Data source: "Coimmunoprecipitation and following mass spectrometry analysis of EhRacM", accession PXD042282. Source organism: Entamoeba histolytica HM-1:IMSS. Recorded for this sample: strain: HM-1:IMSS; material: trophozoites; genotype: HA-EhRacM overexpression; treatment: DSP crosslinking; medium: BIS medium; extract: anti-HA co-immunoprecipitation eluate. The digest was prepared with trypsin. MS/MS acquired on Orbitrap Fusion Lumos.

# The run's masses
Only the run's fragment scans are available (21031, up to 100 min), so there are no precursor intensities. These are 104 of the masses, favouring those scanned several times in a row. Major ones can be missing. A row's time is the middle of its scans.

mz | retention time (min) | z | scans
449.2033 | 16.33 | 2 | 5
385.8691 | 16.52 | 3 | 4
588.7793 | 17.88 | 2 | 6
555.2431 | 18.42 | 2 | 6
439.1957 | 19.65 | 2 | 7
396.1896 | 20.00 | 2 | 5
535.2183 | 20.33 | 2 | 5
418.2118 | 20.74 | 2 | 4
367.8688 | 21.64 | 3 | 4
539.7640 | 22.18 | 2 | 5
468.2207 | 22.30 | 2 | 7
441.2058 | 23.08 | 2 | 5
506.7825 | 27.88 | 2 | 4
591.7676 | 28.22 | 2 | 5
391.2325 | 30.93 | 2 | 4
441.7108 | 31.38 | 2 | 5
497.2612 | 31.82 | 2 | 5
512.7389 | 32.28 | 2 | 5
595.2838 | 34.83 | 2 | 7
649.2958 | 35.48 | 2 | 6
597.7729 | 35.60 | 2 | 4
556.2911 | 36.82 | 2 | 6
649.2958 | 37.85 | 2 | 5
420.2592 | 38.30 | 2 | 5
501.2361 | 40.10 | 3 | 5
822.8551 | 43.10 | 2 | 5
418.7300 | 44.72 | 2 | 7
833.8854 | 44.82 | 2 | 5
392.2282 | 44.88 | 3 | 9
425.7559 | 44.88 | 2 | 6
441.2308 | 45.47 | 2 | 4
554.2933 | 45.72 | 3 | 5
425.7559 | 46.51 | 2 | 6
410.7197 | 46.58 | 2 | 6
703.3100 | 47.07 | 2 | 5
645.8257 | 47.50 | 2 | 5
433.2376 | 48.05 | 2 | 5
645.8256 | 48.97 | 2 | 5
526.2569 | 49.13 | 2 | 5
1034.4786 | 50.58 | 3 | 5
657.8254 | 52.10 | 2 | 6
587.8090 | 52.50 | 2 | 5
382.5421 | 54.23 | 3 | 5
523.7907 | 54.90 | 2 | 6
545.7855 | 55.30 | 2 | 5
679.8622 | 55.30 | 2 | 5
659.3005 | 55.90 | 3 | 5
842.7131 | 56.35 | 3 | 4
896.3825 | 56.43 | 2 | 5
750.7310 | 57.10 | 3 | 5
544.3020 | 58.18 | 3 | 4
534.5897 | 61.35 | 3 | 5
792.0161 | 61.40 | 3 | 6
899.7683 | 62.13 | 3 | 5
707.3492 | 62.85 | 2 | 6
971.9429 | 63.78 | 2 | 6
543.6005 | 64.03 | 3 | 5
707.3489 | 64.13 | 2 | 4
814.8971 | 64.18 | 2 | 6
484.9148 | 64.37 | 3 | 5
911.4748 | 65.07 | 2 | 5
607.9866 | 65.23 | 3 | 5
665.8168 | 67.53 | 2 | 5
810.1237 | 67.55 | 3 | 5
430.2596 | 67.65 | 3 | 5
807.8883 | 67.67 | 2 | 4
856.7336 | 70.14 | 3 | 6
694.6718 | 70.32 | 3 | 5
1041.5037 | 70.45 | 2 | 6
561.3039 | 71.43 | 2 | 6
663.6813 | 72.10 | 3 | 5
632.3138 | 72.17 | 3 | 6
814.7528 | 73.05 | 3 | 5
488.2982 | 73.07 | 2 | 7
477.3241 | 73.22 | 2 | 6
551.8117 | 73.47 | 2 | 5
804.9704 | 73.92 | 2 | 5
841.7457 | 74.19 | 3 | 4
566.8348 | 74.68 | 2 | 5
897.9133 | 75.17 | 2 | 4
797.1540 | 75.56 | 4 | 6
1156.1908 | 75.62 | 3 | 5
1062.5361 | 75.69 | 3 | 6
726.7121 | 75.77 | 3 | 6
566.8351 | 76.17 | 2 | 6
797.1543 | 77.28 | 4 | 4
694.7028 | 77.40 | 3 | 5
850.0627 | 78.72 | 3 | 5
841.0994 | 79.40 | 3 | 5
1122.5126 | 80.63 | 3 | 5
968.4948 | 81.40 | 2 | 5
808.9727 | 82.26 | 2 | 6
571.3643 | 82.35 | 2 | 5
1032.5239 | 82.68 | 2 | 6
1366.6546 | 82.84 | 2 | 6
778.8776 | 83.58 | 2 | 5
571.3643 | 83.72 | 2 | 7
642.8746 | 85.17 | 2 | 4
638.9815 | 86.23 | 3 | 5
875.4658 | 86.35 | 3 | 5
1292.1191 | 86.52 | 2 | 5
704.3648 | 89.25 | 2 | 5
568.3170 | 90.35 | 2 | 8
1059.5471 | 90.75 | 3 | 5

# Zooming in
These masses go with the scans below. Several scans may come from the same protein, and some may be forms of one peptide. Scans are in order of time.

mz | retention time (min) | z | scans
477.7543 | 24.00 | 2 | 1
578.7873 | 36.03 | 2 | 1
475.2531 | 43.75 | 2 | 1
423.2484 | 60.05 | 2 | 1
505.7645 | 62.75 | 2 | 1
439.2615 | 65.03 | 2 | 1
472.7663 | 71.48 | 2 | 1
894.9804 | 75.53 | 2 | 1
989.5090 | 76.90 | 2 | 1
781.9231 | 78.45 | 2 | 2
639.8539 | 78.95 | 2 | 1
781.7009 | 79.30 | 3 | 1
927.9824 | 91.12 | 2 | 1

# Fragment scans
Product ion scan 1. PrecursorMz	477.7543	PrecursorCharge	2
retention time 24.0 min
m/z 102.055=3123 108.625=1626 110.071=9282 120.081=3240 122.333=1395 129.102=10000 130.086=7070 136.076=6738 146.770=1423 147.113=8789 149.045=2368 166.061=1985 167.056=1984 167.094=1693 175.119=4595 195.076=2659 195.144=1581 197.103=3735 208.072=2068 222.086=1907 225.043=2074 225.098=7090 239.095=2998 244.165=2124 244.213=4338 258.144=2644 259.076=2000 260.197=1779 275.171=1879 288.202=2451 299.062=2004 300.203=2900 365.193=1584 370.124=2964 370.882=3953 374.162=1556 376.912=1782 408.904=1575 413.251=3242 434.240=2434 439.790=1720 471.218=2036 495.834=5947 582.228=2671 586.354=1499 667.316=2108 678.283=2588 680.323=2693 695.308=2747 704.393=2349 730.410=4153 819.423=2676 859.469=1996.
Candidates:
#1 SHNENLLK, 90%
Fragment annotation:
imm E 102.055
imm H 110.071
y(1)-H2O 129.102
y(1)-NH3 130.086
y(1) 147.113
a(2) 197.103
b(2) 225.098
y(4)^2 244.165
y(2) 260.197
y(7)^2 434.240
internal-NENL 471.218
b(5) 582.228
a(6) 667.316
b(6)-NH3 678.283
b(6) 695.308
y(6) 730.410

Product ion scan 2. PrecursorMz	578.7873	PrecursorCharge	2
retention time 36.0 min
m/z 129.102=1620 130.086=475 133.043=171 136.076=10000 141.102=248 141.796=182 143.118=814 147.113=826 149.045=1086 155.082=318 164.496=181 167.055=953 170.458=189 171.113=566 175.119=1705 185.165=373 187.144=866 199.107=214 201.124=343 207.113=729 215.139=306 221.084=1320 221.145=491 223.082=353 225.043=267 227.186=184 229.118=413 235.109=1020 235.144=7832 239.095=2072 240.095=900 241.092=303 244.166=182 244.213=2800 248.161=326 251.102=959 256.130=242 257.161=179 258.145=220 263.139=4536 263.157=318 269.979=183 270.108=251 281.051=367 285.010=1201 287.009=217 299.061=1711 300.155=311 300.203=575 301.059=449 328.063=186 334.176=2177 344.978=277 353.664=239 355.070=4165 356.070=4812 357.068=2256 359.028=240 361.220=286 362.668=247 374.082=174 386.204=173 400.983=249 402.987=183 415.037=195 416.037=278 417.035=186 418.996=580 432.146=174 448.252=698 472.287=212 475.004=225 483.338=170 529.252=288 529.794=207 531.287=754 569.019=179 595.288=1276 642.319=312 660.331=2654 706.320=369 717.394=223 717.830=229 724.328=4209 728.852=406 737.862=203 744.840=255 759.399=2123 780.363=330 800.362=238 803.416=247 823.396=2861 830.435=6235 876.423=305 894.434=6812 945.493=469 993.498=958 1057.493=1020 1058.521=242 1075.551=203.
Candidates:
#1 VYAVEM(ox)SSVR, 99%
Fragment annotation:
imm Y 136.076
internal-AV-CO 143.118
internal-AV 171.113
y(1) 175.119
internal-VE-CO 201.124
internal-YA-CO 207.113
internal-VE 229.118
internal-YA 235.109
a(2) 235.144
y(2)-NH3 257.161
b(2) 263.139
internal-AVE 300.155
b(3) 334.176
y(6)-H2O^2 353.664
y(3) 361.220
y(6)^2 362.668
y(4) 448.252
y(9)^2 529.252
y(5)-CH4SO 531.287
y(5) 595.288
y(6)-CH4SO 660.331
y(6)-H2O 706.320
y(6) 724.328
y(7)-CH4SO 759.399
y(7) 823.396
y(8)-CH4SO 830.435
y(8)-H2O 876.423
y(8) 894.434
y(9)-CH4SO 993.498
y(9) 1057.493

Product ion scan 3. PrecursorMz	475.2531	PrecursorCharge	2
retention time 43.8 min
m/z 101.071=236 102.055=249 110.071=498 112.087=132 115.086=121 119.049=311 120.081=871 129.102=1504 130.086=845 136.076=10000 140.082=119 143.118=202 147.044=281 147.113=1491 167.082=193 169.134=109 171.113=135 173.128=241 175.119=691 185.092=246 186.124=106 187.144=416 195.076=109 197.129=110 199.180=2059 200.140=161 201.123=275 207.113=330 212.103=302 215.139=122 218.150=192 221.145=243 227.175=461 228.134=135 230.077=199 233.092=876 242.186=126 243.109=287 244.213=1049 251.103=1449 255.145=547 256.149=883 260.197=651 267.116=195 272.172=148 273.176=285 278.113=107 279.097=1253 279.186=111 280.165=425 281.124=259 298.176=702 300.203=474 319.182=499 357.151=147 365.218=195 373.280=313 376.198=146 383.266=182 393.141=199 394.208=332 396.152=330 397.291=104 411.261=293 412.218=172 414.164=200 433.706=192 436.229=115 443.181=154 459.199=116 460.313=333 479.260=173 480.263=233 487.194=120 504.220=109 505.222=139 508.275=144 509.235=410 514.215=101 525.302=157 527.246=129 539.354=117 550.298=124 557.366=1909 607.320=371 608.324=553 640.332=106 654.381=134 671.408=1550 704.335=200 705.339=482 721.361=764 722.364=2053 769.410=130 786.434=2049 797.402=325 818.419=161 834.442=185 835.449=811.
Candidates:
#1 YDNPSLLK, 99%
Fragment annotation:
y(1)-H2O 129.102
y(1)-NH3 130.086
imm Y 136.076
y(1) 147.113
internal-PS-H2O 167.082
internal-SL-CO 173.128
internal-PS 185.092
internal-LL-CO 199.180
internal-SL 201.123
internal-NP 212.103
internal-LL 227.175
internal-DN 230.077
y(2)-H2O 242.186
a(2) 251.103
y(2) 260.197
b(2) 279.097
y(5)^2 279.186
internal-PSL-H2O 280.165
internal-PSL 298.176
y(3) 373.280
b(3) 393.141
internal-PSLL 411.261
internal-NPSL 412.218
internal-DNPS 414.164
y(4) 460.313
y(5)-H2O 539.354
y(5) 557.366
y(6)-NH3 654.381
y(6) 671.408
y(7)-NH3 769.410
y(7) 786.434

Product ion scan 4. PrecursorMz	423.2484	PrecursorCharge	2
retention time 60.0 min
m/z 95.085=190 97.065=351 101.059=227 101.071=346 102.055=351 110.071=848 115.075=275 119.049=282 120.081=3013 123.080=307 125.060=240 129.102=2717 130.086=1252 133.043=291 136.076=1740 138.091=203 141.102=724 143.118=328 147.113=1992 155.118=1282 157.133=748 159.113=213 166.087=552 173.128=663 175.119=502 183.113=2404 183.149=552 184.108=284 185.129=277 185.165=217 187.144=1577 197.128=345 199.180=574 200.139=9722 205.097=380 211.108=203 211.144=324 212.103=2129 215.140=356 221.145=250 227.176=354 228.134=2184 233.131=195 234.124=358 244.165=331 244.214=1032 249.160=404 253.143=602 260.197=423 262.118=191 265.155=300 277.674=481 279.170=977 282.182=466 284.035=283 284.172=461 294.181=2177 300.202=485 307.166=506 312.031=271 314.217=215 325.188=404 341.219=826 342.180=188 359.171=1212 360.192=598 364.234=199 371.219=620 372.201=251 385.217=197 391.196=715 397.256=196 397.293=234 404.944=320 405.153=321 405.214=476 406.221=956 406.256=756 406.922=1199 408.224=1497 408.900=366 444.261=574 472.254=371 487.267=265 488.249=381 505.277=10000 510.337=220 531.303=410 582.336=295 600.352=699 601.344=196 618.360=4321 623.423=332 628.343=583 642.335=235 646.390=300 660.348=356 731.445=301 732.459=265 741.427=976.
Candidates:
#1 NLLPNFK, 99%
Fragment annotation:
imm F 120.081
y(1)-H2O 129.102
y(1)-NH3 130.086
y(1) 147.113
internal-LP-CO 183.149
internal-PN-CO 184.108
internal-LL-CO 199.180
a(2) 200.139
b(2)-NH3 211.108
internal-LP 211.144
internal-PN 212.103
internal-LL 227.176
b(2) 228.134
internal-NF-CO 234.124
y(4)^2 253.143
internal-NF 262.118
y(2) 294.181
internal-LPN 325.188
b(3) 341.219
internal-PNF 359.171
y(3)-NH3 391.196
y(3) 408.224
internal-LPNF 472.254
y(4)-H2O 487.267
y(4)-NH3 488.249
y(4) 505.277
y(5) 618.360
y(6) 731.445

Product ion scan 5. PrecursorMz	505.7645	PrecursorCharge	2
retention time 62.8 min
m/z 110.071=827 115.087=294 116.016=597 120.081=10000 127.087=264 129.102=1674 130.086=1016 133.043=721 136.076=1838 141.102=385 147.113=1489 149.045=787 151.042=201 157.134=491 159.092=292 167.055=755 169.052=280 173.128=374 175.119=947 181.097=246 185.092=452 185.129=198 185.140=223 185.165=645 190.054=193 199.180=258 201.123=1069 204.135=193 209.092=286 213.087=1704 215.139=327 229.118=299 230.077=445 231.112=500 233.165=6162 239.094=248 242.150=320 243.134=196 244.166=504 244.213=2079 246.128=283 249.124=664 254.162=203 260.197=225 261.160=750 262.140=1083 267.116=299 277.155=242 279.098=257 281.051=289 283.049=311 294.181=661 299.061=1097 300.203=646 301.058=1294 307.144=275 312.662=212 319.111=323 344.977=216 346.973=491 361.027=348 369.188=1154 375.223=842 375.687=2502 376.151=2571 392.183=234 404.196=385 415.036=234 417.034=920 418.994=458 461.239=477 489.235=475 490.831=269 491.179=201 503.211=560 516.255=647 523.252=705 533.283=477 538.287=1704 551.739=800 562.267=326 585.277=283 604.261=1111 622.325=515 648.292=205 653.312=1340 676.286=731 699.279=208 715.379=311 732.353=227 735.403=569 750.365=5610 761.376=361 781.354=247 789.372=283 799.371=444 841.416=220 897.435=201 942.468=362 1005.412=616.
Candidates:
#1 LFPDYLDK, 99%
Fragment annotation:
imm F 120.081
y(1)-H2O 129.102
y(1)-NH3 130.086
imm Y 136.076
y(1) 147.113
internal-PD-CO 185.092
internal-LD-CO 201.123
internal-PD 213.087
internal-LD 229.118
a(2) 233.165
b(2) 261.160
y(2) 262.140
internal-YL 277.155
internal-DY 279.098
y(3) 375.223
y(6)^2 375.687
internal-PDY 376.151
internal-DYL 392.183
internal-PDYL 489.235
y(4) 538.287
internal-PDYLD 604.261
y(5) 653.312
y(6)-H2O 732.353
y(6) 750.365
y(7) 897.435

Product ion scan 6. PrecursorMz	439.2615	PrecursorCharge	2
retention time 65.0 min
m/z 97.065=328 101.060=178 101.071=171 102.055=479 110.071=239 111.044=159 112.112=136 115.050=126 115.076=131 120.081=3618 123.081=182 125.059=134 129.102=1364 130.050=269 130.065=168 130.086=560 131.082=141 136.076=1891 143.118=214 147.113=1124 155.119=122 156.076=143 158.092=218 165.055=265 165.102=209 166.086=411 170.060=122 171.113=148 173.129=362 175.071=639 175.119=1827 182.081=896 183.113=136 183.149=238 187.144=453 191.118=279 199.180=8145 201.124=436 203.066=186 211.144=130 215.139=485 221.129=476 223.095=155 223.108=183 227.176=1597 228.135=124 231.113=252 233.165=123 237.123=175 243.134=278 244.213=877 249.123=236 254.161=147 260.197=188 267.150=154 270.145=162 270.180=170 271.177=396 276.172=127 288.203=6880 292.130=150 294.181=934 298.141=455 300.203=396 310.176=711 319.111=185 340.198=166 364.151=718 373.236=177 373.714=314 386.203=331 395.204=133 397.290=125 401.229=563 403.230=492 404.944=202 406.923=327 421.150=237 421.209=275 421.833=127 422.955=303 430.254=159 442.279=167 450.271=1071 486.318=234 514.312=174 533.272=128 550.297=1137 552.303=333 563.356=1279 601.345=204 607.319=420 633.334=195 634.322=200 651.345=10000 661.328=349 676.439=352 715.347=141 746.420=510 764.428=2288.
Candidates:
#1 IITFDLR, 99%
Fragment annotation:
imm F 120.081
y(1)-NH3 158.092
y(1) 175.119
internal-IT-CO 187.144
a(2) 199.180
internal-IT 215.139
internal-TF-CO 221.129
b(2) 227.176
internal-TF-H2O 231.113
internal-TF 249.123
y(2)-NH3 271.177
y(2) 288.203
internal-TFD 364.151
y(6)-H2O^2 373.714
y(3)-NH3 386.203
y(3) 403.230
parent-H2O^2 430.254
y(4)-NH3 533.272
y(4) 550.297
y(5)-H2O 633.334
y(5)-NH3 634.322
y(5) 651.345
y(6)-H2O 746.420
y(6) 764.428

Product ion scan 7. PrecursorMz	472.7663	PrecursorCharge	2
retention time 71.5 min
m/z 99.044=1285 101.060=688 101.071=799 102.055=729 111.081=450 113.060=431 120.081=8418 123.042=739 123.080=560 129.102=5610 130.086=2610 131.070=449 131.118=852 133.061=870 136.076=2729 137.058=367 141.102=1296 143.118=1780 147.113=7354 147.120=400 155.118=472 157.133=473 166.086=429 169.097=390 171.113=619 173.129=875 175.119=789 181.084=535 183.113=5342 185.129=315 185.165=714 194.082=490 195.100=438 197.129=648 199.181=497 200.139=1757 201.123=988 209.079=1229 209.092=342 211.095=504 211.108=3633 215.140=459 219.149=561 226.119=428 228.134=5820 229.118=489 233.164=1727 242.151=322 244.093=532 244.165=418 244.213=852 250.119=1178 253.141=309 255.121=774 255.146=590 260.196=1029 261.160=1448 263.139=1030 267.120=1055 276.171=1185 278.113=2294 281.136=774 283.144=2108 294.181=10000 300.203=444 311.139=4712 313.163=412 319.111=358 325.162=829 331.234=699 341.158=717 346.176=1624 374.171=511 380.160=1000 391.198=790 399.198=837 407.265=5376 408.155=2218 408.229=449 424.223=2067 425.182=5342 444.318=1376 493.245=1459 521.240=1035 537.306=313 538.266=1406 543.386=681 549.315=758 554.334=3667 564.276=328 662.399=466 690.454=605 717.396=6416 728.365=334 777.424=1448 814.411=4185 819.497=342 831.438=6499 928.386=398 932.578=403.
Candidates:
#1 LNYFLFK, 99%
Fragment annotation:
imm F 120.081
y(1)-H2O 129.102
y(1)-NH3 130.086
imm Y 136.076
y(1) 147.113
a(2) 200.139
b(2)-NH3 211.108
b(2) 228.134
internal-FL-CO 233.164
internal-NY-CO 250.119
internal-FL 261.160
y(2)-H2O 276.171
internal-NY 278.113
internal-YF-CO 283.144
y(2) 294.181
internal-YF 311.139
b(3)-NH3 374.171
b(3) 391.198
y(3) 407.265
internal-FLF 408.229
internal-YFL 424.223
internal-NYF 425.182
b(4)-NH3 521.240
y(4)-NH3 537.306
b(4) 538.266
y(4) 554.334
y(5) 717.396
y(6)-NH3 814.411
y(6) 831.438

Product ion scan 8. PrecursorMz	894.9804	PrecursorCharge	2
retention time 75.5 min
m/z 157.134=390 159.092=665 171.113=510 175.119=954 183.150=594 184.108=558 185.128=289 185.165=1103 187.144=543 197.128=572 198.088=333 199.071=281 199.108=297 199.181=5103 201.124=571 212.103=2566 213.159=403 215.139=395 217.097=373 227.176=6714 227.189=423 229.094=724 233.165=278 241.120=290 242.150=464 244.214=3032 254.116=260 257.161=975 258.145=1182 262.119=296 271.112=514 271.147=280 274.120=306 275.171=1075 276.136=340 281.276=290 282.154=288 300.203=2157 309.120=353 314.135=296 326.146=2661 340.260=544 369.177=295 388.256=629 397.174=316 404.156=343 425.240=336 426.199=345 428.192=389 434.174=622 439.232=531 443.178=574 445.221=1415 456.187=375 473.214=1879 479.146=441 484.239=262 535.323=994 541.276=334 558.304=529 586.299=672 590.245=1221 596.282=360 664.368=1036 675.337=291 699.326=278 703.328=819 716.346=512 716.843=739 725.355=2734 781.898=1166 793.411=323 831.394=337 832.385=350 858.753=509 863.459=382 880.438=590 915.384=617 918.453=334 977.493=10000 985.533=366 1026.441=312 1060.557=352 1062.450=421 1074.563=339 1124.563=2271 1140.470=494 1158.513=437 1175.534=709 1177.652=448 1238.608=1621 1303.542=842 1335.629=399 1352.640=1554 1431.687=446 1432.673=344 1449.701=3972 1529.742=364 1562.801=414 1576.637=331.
Candidates:
#1 LILPNNFPSEEFIQK, 99%
Fragment annotation:
internal-PN-CO 184.108
a(2) 199.181
internal-PN 212.103
b(2) 227.176
internal-NN 229.094
internal-IQ 242.150
y(2)-H2O 257.161
y(2)-NH3 258.145
internal-NF 262.119
y(2) 275.171
internal-PSE 314.135
internal-PNN 326.146
b(3) 340.260
y(3) 388.256
internal-LPNN 439.232
internal-PSEE 443.178
internal-PNNF 473.214
y(4) 535.323
internal-PSEEF 590.245
y(5) 664.368
internal-PSEEFI 703.328
y(12)-H2O^2 716.346
y(12)-NH3^2 716.843
y(12)^2 725.355
y(13)^2 781.898
y(6) 793.411
y(7) 880.438
y(8) 977.493
y(9) 1124.563
y(10) 1238.608
y(11)-NH3 1335.629
y(11) 1352.640
y(12)-H2O 1431.687
y(12)-NH3 1432.673
y(12) 1449.701
y(13) 1562.801

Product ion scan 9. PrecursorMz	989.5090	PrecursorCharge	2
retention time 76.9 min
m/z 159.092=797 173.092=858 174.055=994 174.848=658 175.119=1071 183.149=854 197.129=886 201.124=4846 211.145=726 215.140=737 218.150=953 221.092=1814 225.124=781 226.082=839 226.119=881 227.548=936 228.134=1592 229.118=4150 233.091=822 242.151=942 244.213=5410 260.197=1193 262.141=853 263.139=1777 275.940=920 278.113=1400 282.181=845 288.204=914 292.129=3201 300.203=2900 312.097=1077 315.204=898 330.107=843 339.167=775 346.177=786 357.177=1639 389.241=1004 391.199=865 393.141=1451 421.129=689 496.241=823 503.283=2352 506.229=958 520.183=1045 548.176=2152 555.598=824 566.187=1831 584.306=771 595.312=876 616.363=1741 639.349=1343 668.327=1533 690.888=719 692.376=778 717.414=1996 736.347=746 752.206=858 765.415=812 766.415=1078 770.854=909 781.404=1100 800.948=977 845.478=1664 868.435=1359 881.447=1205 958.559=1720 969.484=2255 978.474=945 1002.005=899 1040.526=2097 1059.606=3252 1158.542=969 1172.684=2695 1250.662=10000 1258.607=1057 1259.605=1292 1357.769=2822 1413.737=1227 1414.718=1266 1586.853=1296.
Candidates:
#1 DIYNDGQLTLQTINEIK, 99%
Fragment annotation:
a(2) 201.124
b(2) 229.118
y(2) 260.197
internal-INE-H2O 339.167
internal-INE 357.177
y(3) 389.241
internal-IYN 391.199
internal-YND 393.141
y(4) 503.283
b(4) 506.229
y(5) 616.363
y(6) 717.414
y(7) 845.478
y(8) 958.559
y(9) 1059.606
y(10) 1172.684
y(12) 1357.769
y(14) 1586.853

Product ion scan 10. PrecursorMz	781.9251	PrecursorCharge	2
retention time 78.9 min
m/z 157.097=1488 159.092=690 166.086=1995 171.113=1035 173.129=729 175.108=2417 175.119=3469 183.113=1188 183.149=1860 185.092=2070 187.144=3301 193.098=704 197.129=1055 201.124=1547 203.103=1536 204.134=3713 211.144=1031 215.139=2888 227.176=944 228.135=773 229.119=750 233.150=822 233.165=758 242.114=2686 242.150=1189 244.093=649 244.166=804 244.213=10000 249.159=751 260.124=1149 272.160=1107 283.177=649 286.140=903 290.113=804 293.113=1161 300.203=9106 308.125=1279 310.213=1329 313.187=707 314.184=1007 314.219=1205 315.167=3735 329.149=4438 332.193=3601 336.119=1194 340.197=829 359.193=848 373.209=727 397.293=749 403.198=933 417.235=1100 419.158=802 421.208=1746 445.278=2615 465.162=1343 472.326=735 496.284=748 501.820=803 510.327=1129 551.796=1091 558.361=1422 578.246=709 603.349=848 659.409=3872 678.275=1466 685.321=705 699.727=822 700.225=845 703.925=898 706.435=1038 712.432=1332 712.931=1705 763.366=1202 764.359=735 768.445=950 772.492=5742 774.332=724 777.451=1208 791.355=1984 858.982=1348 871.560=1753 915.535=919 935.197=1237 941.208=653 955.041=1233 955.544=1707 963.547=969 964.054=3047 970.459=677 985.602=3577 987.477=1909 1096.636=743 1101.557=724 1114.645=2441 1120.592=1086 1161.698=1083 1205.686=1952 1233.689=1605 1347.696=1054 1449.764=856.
Candidates:
#1 LN(deam)GYENVITLIQGK, 99%
Fragment annotation:
a(2) 201.124
y(2) 204.134
b(2) 229.119
b(3) 286.140
y(3)-H2O 314.184
y(3)-NH3 315.167
y(3) 332.193
internal-N(deam)GY 336.119
y(4) 445.278
internal-N(deam)GYE 465.162
y(5) 558.361
b(5) 578.246
y(6) 659.409
a(7) 763.366
y(7) 772.492
b(7)-NH3 774.332
b(7) 791.355
y(8) 871.560
y(9) 985.602
b(9)-H2O 987.477
y(10)-H2O 1096.636
b(10)-NH3 1101.557
y(10) 1114.645
y(13) 1449.764

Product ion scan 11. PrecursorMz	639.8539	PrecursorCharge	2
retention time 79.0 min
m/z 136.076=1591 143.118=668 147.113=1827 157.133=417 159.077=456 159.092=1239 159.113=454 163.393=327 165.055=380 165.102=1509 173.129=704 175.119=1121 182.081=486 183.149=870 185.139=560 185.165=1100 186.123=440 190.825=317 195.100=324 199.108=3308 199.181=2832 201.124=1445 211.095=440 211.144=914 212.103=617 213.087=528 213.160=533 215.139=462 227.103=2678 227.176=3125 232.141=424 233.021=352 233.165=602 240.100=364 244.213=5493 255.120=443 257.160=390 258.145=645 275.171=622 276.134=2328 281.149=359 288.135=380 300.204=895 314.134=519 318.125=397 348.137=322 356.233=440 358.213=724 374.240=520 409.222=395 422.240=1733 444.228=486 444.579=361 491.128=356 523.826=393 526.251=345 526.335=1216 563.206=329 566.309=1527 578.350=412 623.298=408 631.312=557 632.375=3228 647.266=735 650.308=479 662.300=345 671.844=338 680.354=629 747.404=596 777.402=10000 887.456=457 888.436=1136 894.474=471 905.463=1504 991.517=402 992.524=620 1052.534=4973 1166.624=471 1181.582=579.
Candidates:
#1 ILFQPNPFFR, 99%
Fragment annotation:
y(1) 175.119
a(2) 199.181
b(2) 227.176
b(3)-H2O 356.233
b(3) 374.240
y(4) 566.309
y(5) 680.354
y(6) 777.402
y(7)-NH3 888.436
y(7) 905.463
y(8) 1052.534

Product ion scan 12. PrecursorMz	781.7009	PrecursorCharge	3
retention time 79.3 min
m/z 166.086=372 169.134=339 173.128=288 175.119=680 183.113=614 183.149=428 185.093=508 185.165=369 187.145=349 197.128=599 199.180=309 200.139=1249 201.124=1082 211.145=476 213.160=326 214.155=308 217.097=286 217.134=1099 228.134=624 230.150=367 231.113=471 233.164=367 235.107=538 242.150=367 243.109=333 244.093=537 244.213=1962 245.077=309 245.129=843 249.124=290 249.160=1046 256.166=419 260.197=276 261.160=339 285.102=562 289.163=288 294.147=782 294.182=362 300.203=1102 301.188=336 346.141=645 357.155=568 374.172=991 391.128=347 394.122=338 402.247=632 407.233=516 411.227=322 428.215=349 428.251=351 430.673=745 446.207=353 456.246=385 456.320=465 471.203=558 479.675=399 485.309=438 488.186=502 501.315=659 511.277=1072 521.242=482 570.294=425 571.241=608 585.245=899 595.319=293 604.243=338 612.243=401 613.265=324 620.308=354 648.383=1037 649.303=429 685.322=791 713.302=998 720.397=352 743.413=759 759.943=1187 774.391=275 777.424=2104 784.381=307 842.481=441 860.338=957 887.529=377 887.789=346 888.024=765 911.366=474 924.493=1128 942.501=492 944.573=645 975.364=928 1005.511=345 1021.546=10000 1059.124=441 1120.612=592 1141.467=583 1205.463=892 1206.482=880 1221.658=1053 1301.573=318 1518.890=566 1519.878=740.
Candidates:
#1 HM(ox)SVNQM(ox)DFTVPFEFVINR, 99%
Fragment annotation:
internal-VP-CO 169.134
internal-TV-CO 173.128
y(1) 175.119
internal-TV-H2O 183.113
internal-VI-CO 185.165
internal-VP 197.128
internal-IN-CO 200.139
internal-TV 201.124
internal-VI 213.160
internal-PF-CO 217.134
internal-IN 228.134
internal-FT-H2O 231.113
internal-NQ 243.109
internal-PF 245.129
internal-FT 249.124
b(2) 285.102
y(2) 289.163
b(6)^2 357.155
internal-PFE 374.172
internal-QM(ox)D 391.128
y(3) 402.247
b(7)^2 430.673
b(4) 471.203
b(8)-NH3^2 479.675
b(8)^2 488.186
y(4) 501.315
y(8)^2 511.277
internal-PFEF 521.242
b(5) 585.245
b(10)^2 612.243
internal-PFEFV 620.308
y(5) 648.383
b(6)-CH4SO 649.303
b(6) 713.302
y(6) 777.424
b(7) 860.338
b(8)-CH4SO 911.366
y(7) 924.493
b(8) 975.364
y(8) 1021.546
y(9) 1120.612
b(10)-H2O 1205.463
y(10) 1221.658

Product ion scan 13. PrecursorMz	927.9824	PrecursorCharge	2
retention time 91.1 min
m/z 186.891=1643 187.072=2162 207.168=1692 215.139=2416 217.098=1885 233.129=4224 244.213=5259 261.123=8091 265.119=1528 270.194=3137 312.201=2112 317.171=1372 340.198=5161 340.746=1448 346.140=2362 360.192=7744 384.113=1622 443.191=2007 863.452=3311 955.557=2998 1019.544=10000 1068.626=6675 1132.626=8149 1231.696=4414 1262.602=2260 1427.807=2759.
Candidates:
#1 FSEPYVIGVVM(ox)ELVEK, 90%
Fragment annotation:
b(2)-H2O 217.098
b(3)-H2O 346.140
internal-PYV 360.192
b(4)-H2O 443.191
y(7) 863.452
y(9) 1019.544
y(10)-CH4SO 1068.626
y(10) 1132.626
y(11) 1231.696
y(13)-CH4SO 1427.807

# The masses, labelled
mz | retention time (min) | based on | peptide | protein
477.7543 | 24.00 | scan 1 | SHNENLLK | Uncharacterized protein (C4LWB6)
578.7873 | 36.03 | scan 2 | VYAVEM(ox)SSVR | type I protein arginine methyltransferase (C4LST3)
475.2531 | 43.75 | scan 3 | YDNPSLLK | Uncharacterized protein (C4LWB6)
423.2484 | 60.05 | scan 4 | NLLPNFK | Uncharacterized protein (C4LWB6)
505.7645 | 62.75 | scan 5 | LFPDYLDK | Uncharacterized protein (C4LWB6)
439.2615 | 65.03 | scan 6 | IITFDLR | type I protein arginine methyltransferase (C4LST3)
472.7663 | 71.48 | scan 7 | LNYFLFK | Uncharacterized protein (C4LWB6)
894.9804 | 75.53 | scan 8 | LILPNNFPSEEFIQK | Uncharacterized protein (C4LWB6)
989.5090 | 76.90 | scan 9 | DIYNDGQLTLQTINEIK | Uncharacterized protein (C4LWB6)
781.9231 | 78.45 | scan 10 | LN(deam)GYENVITLIQGK | type I protein arginine methyltransferase (C4LST3)
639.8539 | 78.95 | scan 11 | ILFQPNPFFR | Uncharacterized protein (C4LWB6)
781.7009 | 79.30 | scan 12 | HM(ox)SVNQM(ox)DFTVPFEFVINR | type I protein arginine methyltransferase (C4LST3)
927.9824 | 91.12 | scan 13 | FSEPYVIGVVM(ox)ELVEK | Uncharacterized protein (C4LWB6)

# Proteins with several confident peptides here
- Scans 1, 3, 4, 5, 7, 8, 9, 11 and 13: 9 peptides of Uncharacterized protein (EHI_155650, C4LWB6). These scans cover residues 16-22, 48-55, 82-89, 95-102, 258-272, 321-330, 375-381, 455-471 and 490-505 of its 507 residues.
- Scans 2, 6, 10 and 12: 4 peptides of type I protein arginine methyltransferase (EHI_152460, C4LST3). These scans cover residues 77-86, 95-108 and 214-239 of its 328 residues.